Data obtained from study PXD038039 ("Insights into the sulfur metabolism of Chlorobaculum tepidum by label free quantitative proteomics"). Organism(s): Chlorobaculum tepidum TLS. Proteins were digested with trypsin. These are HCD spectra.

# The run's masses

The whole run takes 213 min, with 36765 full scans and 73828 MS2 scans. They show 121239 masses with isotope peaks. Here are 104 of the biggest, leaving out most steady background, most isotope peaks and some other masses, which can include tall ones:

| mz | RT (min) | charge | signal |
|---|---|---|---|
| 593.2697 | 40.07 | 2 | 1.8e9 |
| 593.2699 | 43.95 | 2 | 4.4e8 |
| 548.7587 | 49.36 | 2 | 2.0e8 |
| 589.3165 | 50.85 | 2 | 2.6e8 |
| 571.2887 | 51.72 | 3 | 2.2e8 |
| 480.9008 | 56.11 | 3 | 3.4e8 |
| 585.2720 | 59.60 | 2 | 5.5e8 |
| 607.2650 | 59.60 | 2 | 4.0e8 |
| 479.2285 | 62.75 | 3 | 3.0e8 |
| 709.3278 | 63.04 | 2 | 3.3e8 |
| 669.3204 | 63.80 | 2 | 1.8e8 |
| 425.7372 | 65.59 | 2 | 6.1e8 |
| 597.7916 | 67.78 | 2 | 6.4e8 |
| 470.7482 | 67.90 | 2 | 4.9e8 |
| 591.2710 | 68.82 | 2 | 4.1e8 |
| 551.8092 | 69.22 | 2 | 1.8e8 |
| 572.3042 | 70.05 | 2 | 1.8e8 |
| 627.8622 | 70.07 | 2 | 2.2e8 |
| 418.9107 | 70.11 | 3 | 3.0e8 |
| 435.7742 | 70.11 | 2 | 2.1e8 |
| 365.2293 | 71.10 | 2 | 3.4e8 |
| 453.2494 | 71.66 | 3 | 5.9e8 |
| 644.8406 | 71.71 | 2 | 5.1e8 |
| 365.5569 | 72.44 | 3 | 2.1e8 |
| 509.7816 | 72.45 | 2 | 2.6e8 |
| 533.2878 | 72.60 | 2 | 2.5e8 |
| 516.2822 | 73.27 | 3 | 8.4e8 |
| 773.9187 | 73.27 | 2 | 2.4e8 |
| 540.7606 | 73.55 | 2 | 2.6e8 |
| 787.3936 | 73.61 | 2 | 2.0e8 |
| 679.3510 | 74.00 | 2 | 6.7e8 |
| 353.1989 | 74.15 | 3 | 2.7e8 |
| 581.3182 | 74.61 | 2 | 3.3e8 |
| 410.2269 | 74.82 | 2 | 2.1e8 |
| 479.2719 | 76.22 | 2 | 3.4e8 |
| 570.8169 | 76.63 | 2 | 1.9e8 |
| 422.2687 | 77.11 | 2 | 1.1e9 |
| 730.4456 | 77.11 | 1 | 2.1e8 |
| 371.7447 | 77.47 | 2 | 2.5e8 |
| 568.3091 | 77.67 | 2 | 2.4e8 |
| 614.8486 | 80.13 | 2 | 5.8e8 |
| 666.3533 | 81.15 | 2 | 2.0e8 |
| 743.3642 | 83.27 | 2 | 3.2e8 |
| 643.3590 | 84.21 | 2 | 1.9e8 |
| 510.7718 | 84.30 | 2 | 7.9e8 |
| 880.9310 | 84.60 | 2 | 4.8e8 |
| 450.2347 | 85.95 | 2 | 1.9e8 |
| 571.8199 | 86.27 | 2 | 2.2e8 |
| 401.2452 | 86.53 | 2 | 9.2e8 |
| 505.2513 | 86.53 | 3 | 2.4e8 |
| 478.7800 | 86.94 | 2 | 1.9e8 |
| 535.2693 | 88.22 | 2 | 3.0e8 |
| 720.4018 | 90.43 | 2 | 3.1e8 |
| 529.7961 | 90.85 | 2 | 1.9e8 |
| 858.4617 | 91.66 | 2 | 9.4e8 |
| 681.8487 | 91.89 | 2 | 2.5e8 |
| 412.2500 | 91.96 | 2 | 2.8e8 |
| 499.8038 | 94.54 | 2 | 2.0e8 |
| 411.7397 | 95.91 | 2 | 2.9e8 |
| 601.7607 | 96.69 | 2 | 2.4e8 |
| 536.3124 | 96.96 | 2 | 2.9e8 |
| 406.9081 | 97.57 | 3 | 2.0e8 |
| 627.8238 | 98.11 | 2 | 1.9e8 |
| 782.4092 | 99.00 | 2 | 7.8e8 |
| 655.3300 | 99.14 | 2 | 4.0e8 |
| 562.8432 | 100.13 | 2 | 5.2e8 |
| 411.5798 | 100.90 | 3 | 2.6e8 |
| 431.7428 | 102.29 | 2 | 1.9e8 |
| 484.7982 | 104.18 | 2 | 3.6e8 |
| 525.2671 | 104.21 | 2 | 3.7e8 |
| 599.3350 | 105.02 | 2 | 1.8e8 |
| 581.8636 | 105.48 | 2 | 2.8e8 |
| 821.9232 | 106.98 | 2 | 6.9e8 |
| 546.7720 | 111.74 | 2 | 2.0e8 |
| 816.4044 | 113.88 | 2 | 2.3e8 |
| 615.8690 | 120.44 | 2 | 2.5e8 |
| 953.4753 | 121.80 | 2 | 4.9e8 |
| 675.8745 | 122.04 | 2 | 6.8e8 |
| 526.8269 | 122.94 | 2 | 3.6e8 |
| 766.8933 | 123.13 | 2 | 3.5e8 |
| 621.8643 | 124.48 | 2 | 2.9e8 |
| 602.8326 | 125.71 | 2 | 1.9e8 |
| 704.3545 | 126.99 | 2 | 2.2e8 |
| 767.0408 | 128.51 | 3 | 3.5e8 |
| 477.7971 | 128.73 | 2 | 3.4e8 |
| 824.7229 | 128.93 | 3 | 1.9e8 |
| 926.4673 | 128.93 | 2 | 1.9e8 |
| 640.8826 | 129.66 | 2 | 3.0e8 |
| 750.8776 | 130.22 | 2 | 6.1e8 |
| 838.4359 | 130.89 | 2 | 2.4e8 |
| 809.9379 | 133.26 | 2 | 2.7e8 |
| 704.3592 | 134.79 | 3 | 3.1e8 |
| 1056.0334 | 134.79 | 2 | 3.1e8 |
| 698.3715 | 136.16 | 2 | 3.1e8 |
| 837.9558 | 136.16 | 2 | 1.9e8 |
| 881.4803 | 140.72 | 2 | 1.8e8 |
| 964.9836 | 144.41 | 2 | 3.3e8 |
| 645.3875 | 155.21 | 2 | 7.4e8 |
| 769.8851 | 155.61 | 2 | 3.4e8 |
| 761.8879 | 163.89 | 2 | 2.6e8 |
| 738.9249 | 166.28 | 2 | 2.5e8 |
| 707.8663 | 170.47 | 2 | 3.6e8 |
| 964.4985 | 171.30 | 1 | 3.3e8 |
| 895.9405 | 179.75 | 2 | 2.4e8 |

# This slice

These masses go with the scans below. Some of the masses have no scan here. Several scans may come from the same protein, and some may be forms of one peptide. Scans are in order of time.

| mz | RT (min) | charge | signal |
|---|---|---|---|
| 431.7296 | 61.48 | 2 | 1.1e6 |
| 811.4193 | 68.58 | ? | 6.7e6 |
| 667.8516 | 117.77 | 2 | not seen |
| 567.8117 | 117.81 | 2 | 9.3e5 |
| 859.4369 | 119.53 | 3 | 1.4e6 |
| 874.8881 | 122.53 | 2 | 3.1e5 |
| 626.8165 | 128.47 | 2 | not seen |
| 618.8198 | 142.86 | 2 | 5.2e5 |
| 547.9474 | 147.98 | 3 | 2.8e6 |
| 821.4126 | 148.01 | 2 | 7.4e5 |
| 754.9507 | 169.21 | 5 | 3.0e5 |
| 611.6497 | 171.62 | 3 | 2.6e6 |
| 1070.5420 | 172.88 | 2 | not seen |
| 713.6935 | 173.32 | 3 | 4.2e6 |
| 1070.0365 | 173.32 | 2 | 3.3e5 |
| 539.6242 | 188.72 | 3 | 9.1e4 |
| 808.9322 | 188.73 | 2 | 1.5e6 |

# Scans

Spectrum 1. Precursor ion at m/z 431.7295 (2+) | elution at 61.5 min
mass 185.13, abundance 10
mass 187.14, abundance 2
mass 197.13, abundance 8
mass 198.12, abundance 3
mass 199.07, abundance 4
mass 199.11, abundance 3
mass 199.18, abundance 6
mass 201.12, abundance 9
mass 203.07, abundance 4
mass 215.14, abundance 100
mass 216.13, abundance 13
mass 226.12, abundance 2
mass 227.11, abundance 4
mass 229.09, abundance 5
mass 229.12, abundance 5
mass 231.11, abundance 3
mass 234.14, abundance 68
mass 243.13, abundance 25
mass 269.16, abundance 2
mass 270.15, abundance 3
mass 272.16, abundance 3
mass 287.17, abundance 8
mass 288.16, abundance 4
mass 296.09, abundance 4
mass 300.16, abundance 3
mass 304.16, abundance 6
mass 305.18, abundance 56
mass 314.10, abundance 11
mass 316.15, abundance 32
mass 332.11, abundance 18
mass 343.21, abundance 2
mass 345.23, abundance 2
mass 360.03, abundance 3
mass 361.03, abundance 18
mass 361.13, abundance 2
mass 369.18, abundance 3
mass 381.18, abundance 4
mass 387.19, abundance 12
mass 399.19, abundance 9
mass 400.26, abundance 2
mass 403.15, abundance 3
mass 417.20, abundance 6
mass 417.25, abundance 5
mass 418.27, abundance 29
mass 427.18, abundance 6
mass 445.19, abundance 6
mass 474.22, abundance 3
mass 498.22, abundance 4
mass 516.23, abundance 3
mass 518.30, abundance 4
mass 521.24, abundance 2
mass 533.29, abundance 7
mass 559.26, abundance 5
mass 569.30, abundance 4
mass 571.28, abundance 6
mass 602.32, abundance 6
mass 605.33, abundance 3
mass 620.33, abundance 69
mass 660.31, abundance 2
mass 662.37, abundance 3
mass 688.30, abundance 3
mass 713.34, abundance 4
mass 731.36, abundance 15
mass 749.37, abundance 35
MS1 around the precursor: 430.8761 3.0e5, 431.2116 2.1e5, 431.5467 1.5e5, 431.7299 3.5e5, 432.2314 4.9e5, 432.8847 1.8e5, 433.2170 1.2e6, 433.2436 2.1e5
Explained peaks: no ion series assigned
Interpretation: unknown

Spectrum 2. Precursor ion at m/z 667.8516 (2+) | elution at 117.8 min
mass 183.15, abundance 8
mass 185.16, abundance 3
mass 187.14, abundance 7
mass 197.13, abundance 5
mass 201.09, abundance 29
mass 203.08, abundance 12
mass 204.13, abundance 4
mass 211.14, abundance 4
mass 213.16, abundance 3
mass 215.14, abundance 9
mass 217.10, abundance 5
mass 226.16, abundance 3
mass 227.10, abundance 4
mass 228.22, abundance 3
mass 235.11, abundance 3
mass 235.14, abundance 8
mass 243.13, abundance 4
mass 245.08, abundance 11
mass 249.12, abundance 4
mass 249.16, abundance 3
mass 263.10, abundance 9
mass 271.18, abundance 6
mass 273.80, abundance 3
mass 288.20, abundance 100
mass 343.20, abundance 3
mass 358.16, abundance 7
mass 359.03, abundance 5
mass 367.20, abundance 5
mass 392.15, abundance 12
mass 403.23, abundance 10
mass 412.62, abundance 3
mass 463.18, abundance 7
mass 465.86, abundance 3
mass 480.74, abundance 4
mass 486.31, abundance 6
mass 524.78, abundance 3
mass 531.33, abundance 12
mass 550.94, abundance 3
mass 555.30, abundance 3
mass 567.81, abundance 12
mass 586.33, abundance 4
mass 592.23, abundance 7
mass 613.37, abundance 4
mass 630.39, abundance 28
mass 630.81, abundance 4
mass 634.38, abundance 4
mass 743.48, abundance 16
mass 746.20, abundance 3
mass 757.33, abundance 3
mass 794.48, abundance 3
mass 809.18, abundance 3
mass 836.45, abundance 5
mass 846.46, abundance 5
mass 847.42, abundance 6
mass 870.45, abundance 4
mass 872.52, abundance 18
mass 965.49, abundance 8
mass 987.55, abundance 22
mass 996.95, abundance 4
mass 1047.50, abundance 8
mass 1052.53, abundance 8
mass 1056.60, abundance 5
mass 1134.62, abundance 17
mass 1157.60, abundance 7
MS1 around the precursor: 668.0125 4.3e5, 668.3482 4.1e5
Explained peaks: 288.20 y2+ | 403.23 y3+ | 531.33 y4+ | 630.39 y5+ | 743.48 y6+ | 872.52 y7+ | 987.55 y8+ | 1134.62 y9+ | 567.81 y9++ | 201.09 b2+ | 463.18 b4+ | 592.23 b5+ | 1047.50 b9+ | 271.18 y2-NH3+ | 613.37 y5-NH3+ | 185.16 int IV-CO | 213.16 int IV | 215.14 int EI-CO | 235.11 int FD-CO | 243.13 int EI | 245.08 int DE | 263.10 int FD | 343.20 int VKD | 358.16 int DEI | 392.15 int EFD
Interpretation: AEFDEIVKDIR (high)
Protein: HTH HARE-type domain-containing protein (CT1399, Q8KCL6)

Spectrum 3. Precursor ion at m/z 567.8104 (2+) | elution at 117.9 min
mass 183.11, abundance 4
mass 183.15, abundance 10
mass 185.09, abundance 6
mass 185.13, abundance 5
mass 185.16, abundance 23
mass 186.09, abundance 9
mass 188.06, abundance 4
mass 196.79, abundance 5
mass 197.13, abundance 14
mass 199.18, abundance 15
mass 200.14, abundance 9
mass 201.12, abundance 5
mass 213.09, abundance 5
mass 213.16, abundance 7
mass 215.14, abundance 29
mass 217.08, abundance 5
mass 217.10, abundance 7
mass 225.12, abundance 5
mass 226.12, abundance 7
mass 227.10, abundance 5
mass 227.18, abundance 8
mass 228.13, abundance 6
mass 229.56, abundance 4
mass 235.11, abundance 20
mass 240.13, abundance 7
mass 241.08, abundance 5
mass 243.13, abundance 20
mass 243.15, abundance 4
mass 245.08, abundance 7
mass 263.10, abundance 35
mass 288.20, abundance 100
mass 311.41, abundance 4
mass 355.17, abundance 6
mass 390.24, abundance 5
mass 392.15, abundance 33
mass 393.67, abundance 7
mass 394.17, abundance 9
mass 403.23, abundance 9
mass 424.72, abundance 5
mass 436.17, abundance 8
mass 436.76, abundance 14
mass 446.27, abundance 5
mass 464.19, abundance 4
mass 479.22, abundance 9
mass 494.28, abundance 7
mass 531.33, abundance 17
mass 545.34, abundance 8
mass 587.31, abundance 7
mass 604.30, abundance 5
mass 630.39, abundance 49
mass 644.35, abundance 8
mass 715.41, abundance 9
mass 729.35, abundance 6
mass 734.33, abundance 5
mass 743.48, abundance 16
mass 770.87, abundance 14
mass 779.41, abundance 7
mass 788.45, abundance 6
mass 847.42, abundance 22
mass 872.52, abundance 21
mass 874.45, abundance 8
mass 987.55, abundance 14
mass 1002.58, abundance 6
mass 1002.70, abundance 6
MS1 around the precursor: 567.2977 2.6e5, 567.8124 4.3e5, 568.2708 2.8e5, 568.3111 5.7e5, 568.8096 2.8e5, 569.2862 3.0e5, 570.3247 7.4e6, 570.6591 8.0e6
Relative to scan 2, this peptide measures about 200.08 Da lighter. Recurring here: that scan's y2+, y3+, y4+, y5+, y6+, y7+ and y8+. Moved by the same mass: scan 2's b4+ to 263.10 (b2+ here), b5+ to 392.15 (b3+ here), b9+ to 847.42 (b7+ here).
Explained peaks: 288.20 y2+ | 403.23 y3+ | 531.33 y4+ | 630.39 y5+ | 743.48 y6+ | 872.52 y7+ | 436.76 y7++ | 987.55 y8+ | 494.28 y8++ | 263.10 b2+ | 392.15 b3+ | 604.30 b5+ | 847.42 b7+ | 235.11 a2+ | 185.16 int IV-CO | 213.16 int IV | 215.14 int EI-CO | 217.08 int DE-CO | 225.12 int EI-H2O | 243.13 int EI | 245.08 int DE
Interpretation: FDEIVKDIR (high)
Protein: HTH HARE-type domain-containing protein (CT1399, Q8KCL6)

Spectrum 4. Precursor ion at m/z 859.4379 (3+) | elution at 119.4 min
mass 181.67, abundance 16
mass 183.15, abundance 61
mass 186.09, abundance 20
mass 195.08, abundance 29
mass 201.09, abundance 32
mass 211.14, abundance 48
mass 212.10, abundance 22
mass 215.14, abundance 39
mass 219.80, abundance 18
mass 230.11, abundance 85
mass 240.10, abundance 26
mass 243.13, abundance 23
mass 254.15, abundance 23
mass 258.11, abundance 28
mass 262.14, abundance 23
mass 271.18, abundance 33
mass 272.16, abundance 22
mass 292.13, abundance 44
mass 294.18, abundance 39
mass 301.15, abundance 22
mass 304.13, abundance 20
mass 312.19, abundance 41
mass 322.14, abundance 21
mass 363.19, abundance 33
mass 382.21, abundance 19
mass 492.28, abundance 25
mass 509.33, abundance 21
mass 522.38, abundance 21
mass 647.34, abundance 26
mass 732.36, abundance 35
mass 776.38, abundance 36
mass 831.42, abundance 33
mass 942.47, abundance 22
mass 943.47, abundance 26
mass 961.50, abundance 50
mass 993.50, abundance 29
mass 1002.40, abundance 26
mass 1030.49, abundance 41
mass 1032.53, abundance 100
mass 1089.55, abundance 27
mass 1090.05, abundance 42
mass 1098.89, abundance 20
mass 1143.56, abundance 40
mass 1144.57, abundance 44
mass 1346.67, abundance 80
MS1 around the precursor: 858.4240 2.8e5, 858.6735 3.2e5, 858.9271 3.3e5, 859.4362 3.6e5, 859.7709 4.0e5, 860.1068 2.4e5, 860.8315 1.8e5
Explained peaks: 262.14 y2+ | 363.19 y3+ | 647.34 y6+ | 776.38 y7+ | 961.50 y9+ | 1032.53 y10+ | 1346.67 y12+ | 272.16 b3+ | 1143.56 y11-NH3+ | 1144.57 y20-NH3++ | 254.15 b3-H2O+ | 382.21 b4-H2O+ | 294.18 int PLT-H2O | 301.15 int ATQ | 312.19 int PLT | 732.36 int PLTYQE
Interpretation: VATQPLTYQEVWQAGKENGLTDK (fairly high)
Protein: HTH HARE-type domain-containing protein (CT1399, Q8KCL6)

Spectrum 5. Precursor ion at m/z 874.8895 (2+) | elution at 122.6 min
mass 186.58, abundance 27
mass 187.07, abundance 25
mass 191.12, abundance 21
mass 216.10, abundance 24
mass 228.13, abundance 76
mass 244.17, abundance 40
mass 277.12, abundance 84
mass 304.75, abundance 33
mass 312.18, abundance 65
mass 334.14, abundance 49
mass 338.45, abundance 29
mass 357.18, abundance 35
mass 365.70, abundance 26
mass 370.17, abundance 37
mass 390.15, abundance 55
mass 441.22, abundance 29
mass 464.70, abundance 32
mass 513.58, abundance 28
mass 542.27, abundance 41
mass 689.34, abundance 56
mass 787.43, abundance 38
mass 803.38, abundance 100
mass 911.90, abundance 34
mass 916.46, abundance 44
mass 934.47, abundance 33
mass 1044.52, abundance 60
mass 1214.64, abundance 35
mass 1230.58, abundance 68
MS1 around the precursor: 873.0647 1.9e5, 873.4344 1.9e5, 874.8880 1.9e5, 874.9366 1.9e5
Explained peaks: 312.18 y2+ | 441.22 y3+ | 542.27 y4+ | 689.34 y5+ | 803.38 y6+ | 916.46 y7+ | 1044.52 y8+ | 1230.58 y10+ | 390.15 b3+ | 187.07 int EG | 228.13 int IN | 277.12 int FE | 334.14 int FEG
Interpretation: [-17.0265]-QMFEGEQINFTEHR (high)
Protein: Glucose-6-phosphate isomerase (pgi, Q8KDQ7)

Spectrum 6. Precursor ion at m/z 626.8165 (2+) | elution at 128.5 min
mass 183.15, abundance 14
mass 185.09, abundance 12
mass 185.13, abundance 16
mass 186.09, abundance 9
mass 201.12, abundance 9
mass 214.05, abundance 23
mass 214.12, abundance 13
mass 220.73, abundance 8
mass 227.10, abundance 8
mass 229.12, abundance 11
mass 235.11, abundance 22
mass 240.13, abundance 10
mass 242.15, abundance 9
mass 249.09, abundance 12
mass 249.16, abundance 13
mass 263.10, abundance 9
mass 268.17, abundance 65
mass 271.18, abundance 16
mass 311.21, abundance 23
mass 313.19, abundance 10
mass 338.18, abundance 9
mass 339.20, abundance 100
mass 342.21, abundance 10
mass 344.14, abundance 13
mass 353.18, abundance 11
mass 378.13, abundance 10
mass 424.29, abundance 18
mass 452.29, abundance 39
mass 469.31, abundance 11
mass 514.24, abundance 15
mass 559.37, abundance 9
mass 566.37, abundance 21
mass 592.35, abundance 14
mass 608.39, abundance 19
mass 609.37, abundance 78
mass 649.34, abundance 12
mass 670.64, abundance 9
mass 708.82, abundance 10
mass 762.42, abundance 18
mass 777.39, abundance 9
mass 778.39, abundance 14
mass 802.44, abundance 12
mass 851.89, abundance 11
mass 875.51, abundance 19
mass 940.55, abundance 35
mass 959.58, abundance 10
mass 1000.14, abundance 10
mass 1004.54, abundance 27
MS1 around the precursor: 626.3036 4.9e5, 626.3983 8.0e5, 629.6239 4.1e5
Explained peaks: 649.34 y5+ | 762.42 y6+ | 875.51 y7+ | 1004.54 y8+ | 249.09 b2+ | 378.13 b3+ | 940.55 y8-CH4SO+ | 185.09 b2-CH4SO+
Interpretation: TM[+15.9949]ELLM[+15.9949]DLVR (fairly high)
Protein: Glucose-6-phosphate isomerase (pgi, Q8KDQ7)

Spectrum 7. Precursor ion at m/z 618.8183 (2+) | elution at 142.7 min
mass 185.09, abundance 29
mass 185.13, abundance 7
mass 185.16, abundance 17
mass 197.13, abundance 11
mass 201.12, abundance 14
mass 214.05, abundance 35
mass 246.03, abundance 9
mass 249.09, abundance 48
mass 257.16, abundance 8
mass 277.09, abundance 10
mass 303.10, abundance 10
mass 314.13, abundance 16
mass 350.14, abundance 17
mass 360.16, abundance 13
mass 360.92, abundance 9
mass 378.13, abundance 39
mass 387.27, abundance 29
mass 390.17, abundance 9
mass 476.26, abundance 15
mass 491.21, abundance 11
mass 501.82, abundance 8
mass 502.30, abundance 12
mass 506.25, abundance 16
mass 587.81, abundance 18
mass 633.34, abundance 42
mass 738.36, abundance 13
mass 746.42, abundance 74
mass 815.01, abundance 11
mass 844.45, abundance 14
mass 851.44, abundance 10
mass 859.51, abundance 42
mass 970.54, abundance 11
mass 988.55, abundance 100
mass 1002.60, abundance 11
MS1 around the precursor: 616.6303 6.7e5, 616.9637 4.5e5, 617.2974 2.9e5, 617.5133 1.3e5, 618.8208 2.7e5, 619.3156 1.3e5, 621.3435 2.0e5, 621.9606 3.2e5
Relative to scan 6, the neutral mass is about 16.00 Da lighter. Recurring here: that scan's b2+ and b3+. Moved by the same mass: scan 6's y5+ to 633.34, y6+ to 746.42, y7+ to 859.51, y8+ to 988.55.
Explained peaks: 387.27 y3+ | 502.30 y4+ | 633.34 y5+ | 746.42 y6+ | 859.51 y7+ | 988.55 y8+ | 249.09 b2+ | 378.13 b3+ | 257.16 y2-NH3+ | 970.54 y8-H2O+ | 185.09 b2-CH4SO+ | 314.13 b3-CH4SO+ | 350.14 a3+ | 277.09 int M[+15.9949]E | 360.16 int LMD | 390.17 int M[+15.9949]EL
Interpretation: TM[+15.9949]ELLMDLVR (high)
Protein: Glucose-6-phosphate isomerase (pgi, Q8KDQ7)

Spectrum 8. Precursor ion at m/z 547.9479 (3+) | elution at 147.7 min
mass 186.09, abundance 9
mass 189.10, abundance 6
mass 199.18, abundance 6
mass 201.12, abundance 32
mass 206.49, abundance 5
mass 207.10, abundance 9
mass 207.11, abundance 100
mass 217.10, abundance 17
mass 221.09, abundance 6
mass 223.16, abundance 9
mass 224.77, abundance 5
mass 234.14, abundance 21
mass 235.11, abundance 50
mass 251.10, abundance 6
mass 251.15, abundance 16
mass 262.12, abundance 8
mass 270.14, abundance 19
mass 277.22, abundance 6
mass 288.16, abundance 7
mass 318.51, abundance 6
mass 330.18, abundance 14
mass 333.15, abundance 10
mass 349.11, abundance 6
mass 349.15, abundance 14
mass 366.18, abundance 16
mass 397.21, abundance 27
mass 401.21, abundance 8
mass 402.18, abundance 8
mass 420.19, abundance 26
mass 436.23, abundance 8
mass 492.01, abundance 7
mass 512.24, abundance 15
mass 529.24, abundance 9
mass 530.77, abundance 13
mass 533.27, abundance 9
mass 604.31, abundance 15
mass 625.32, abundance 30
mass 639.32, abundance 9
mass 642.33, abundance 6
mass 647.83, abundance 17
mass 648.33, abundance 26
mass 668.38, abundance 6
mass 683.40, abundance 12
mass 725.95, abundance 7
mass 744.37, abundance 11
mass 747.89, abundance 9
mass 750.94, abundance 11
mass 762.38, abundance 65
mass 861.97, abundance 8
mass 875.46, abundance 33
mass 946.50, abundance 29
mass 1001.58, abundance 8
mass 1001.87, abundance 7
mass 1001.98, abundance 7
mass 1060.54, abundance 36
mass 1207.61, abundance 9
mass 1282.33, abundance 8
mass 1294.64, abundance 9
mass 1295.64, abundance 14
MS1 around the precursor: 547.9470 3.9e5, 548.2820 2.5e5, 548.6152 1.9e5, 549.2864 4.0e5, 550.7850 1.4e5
Explained peaks: 234.14 y2+ | 397.21 y3+ | 512.24 y4+ | 625.32 y5+ | 762.38 y6+ | 875.46 y7+ | 946.50 y8+ | 1060.54 y9+ | 530.77 y9++ | 1207.61 y10+ | 604.31 y10++ | 1294.64 y11+ | 647.83 y11++ | 747.89 y13++ | 235.11 b2+ | 744.37 y6-H2O+ | 639.32 y11-NH3++ | 217.10 b2-H2O+ | 330.18 b3-H2O+ | 207.11 a2+ | 186.09 int NA | 201.12 int SL | 223.16 int IH-CO | 251.10 int YS | 251.15 int IH | 262.12 int FN | 270.14 int SLS-H2O | 288.16 int SLS | 333.15 int FNA | 349.15 int SFN | 366.18 int HLD | 420.19 int SFNA | 436.23 int NAIH | 529.24 int HLDY | 648.33 y11++ 13C
Interpretation: FSLSFNAIHLDYSK (high)
Protein: Glucose-6-phosphate isomerase (pgi, Q8KDQ7)

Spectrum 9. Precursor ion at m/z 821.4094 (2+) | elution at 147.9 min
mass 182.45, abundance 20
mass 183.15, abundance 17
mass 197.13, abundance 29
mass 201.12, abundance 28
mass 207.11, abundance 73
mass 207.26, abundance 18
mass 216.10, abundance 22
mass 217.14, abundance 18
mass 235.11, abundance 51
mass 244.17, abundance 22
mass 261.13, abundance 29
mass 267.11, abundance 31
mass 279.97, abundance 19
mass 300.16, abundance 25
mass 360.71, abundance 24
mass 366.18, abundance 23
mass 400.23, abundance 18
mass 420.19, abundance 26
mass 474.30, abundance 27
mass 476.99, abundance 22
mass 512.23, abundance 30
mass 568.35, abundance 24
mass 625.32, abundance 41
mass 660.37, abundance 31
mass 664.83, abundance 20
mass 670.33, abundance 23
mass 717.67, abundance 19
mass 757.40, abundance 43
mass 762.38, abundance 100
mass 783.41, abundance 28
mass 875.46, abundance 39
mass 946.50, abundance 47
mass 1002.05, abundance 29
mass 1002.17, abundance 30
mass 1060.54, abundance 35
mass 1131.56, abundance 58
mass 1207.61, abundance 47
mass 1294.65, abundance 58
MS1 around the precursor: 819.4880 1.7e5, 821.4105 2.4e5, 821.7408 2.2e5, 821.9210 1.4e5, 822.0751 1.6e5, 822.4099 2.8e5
The same neutral mass as scan 8, at another charge and at about the same time. The peaks in common include scan 8's y4+, y5+, y6+, y7+, y8+, y9+, y10+ and y11+.
Explained peaks: 512.23 y4+ | 625.32 y5+ | 762.38 y6+ | 875.46 y7+ | 946.50 y8+ | 1060.54 y9+ | 1207.61 y10+ | 1294.65 y11+ | 235.11 b2+ | 207.11 a2+ | 201.12 int SL | 366.18 int HLD | 420.19 int SFNA
Interpretation: FSLSFNAIHLDYSK (fairly high)
Protein: Glucose-6-phosphate isomerase (pgi, Q8KDQ7)

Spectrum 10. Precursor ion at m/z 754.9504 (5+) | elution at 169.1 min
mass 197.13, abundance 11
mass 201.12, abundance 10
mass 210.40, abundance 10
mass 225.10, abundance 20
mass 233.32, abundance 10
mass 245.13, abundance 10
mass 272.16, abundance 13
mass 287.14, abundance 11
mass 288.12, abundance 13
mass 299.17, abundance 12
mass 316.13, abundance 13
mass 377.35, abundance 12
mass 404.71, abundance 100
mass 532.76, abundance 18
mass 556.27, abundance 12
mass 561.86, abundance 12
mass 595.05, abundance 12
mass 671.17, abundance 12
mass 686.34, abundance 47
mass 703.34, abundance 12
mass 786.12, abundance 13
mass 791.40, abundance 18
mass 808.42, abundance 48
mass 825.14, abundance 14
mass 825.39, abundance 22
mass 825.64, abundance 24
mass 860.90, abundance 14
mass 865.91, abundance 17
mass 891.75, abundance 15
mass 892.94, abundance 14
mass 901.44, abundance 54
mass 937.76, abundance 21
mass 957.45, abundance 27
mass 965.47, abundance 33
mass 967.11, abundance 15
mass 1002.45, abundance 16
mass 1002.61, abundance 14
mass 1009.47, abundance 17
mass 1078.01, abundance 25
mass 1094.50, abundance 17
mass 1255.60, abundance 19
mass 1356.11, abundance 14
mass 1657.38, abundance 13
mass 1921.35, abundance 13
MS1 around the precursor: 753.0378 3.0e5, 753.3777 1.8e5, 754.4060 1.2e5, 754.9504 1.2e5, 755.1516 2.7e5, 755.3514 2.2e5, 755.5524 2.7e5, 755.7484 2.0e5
Explained peaks: 808.42 y6+ | 404.71 y6++ | 556.27 y9++ | 686.34 y11++ | 865.91 y14++ | 901.44 y15++ | 965.47 y16++ | 1255.60 y21++ | 891.75 y22+++ | 1009.47 y25+++ | 288.12 b3+ | 287.14 y2-NH3+ | 791.40 y6-NH3+ | 1094.50 y9-NH3+ | 201.12 int IS | 225.10 int SH | 245.13 int MI | 272.16 int SAL | 316.13 int EW
Interpretation: SAEWSALESHYQDISHQAMIDLFSTDPNRHER (fairly high)
Protein: Glucose-6-phosphate isomerase (pgi, Q8KDQ7)

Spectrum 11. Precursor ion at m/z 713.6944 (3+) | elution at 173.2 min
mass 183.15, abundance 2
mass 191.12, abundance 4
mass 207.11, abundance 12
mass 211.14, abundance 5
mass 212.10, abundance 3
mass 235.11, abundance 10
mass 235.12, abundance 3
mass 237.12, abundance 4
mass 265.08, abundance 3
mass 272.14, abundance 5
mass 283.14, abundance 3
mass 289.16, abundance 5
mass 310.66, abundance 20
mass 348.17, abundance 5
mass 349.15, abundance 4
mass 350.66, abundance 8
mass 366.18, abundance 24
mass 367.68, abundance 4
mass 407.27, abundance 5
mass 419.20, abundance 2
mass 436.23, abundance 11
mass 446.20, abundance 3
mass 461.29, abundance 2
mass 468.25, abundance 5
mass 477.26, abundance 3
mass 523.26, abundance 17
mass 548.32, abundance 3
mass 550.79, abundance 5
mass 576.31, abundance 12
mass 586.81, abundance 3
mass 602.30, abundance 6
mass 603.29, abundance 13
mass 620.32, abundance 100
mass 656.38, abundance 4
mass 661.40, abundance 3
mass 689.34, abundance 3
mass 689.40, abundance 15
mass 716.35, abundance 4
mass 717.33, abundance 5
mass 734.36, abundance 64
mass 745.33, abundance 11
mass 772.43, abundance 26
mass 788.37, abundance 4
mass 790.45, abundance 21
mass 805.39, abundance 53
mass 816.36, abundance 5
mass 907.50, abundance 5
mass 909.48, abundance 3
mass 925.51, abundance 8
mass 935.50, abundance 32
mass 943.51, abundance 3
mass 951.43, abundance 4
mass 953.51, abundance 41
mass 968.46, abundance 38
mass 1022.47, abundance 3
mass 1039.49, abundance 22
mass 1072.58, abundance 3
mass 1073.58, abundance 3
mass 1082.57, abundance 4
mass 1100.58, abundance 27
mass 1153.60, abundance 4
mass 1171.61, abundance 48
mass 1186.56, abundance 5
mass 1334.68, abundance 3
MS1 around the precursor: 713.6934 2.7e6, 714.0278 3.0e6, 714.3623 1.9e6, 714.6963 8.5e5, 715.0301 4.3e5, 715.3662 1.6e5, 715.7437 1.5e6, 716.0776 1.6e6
Explained peaks: 289.16 y2+ | 436.23 y3+ | 523.26 y4+ | 620.32 y5+ | 310.66 y5++ | 734.36 y6+ | 367.68 y6++ | 805.39 y7+ | 968.46 y8+ | 1039.49 y9+ | 1186.56 y10+ | 366.18 b3+ | 576.31 b5+ | 689.40 b6+ | 790.45 b7+ | 953.51 b8+ | 477.26 b8++ | 1100.58 b9+ | 550.79 b9++ | 1171.61 b10+ | 1334.68 b11+ | 272.14 y2-NH3+ | 419.20 y3-NH3+ | 602.30 y5-H2O+ | 603.29 y5-NH3+ | 716.35 y6-H2O+ | 717.33 y6-NH3+ | 788.37 y7-NH3+ | 951.43 y8-NH3+ | 1022.47 y9-NH3+ | 348.17 b3-H2O+ | 772.43 b7-H2O+ | 935.50 b8-H2O+ | 468.25 b8-H2O++ | 1082.57 b9-H2O+ | 1153.60 b10-H2O+ | 548.32 a5+ | 661.40 a6+ | 925.51 a8+ | 1072.58 a9+ | 183.15 int PL-CO | 207.11 int AY-CO | 211.14 int PL | 212.10 int NP | 235.11 int AY | 235.12 int HP | 349.15 int YAN | 446.20 int YANP | 461.29 int IHPL | 1073.58 a9+ 13C
Interpretation: DIHPLLTYFAYANPSFNR (high)
Protein: HTH HARE-type domain-containing protein (CT1399, Q8KCL6)

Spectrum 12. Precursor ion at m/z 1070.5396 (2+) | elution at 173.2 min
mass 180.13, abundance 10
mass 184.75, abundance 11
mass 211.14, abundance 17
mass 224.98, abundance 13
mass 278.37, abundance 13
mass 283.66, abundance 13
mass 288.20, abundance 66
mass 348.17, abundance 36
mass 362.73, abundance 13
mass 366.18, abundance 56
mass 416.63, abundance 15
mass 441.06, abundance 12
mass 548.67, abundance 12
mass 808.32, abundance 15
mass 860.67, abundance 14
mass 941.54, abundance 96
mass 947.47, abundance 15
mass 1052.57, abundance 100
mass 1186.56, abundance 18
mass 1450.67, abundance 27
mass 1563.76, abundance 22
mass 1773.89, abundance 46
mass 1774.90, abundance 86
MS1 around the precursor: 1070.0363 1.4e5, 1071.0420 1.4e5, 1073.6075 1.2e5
Explained peaks: 1186.56 y10+ | 1450.67 y12+ | 1563.76 y13+ | 1773.89 y15+ | 366.18 b3+ | 947.47 y16-NH3++ | 348.17 b3-H2O+ | 1774.90 y15+ 13C
Interpretation: DIHPLLTYFAYANPSFNR picked at isotope +1 (low)
Protein: HTH HARE-type domain-containing protein (CT1399, Q8KCL6), if the peptide is right

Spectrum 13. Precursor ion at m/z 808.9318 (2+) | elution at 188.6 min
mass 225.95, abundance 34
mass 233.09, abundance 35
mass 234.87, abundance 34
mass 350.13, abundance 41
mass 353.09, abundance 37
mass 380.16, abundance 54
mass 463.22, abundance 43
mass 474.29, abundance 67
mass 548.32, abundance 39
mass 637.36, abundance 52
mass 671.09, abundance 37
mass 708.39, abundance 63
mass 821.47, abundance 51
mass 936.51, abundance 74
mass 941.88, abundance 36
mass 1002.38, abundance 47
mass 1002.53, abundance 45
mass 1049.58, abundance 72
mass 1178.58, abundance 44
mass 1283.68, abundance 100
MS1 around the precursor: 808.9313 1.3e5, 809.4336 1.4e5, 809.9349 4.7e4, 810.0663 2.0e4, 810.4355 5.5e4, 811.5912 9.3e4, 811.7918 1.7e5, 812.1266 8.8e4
Explained peaks: 474.29 y4+ | 637.36 y5+ | 708.39 y6+ | 821.47 y7+ | 936.51 y8+ | 1049.58 y9+ | 1283.68 y11+ | 350.13 int AYD | 463.22 int SFLD
Interpretation: AVYSFLDLAYDVLK (high)
Protein: HTH HARE-type domain-containing protein (CT1399, Q8KCL6)

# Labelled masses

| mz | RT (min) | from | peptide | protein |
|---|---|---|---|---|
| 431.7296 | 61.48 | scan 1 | no label | - |
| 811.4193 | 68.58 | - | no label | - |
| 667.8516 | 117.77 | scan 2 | AEFDEIVKDIR | HTH HARE-type domain-containing protein (Q8KCL6) |
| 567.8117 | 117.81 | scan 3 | FDEIVKDIR | HTH HARE-type domain-containing protein (Q8KCL6) |
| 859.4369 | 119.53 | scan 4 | VATQPLTYQEVWQAGKENGLTDK | HTH HARE-type domain-containing protein (Q8KCL6) |
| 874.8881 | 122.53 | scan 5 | [-17.0265]-QMFEGEQINFTEHR | pgi |
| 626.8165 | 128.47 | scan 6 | TM[+15.9949]ELLM[+15.9949]DLVR | pgi |
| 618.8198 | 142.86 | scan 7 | TM[+15.9949]ELLMDLVR | pgi |
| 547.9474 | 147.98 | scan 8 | FSLSFNAIHLDYSK | pgi |
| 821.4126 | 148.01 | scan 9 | FSLSFNAIHLDYSK | pgi |
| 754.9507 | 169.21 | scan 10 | SAEWSALESHYQDISHQAMIDLFSTDPNRHER | pgi |
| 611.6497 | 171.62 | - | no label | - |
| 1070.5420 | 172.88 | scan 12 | DIHPLLTYFAYANPSFNR picked at isotope +1 (uncertain) | HTH HARE-type domain-containing protein (Q8KCL6), if the peptide is right |
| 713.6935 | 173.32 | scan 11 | DIHPLLTYFAYANPSFNR | HTH HARE-type domain-containing protein (Q8KCL6) |
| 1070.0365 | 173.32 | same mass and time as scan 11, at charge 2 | DIHPLLTYFAYANPSFNR | HTH HARE-type domain-containing protein (Q8KCL6) |
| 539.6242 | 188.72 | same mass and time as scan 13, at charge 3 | AVYSFLDLAYDVLK | HTH HARE-type domain-containing protein (Q8KCL6) |
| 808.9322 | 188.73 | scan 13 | AVYSFLDLAYDVLK | HTH HARE-type domain-containing protein (Q8KCL6) |

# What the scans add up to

- Scans 2, 3, 4, 11 and 13: 5 peptides of HTH HARE-type domain-containing protein (CT1399, Q8KCL6). These scans cover residues 2-38, 111-128 and 299-309 of its 322 residues. Scan 12 may belong here too.
- Scans 5, 6, 7, 8, 9 and 10: 4 peptides of Glucose-6-phosphate isomerase (pgi, Q8KDQ7). These scans cover residues 6-51, 58-67 and 77-90 of its 559 residues.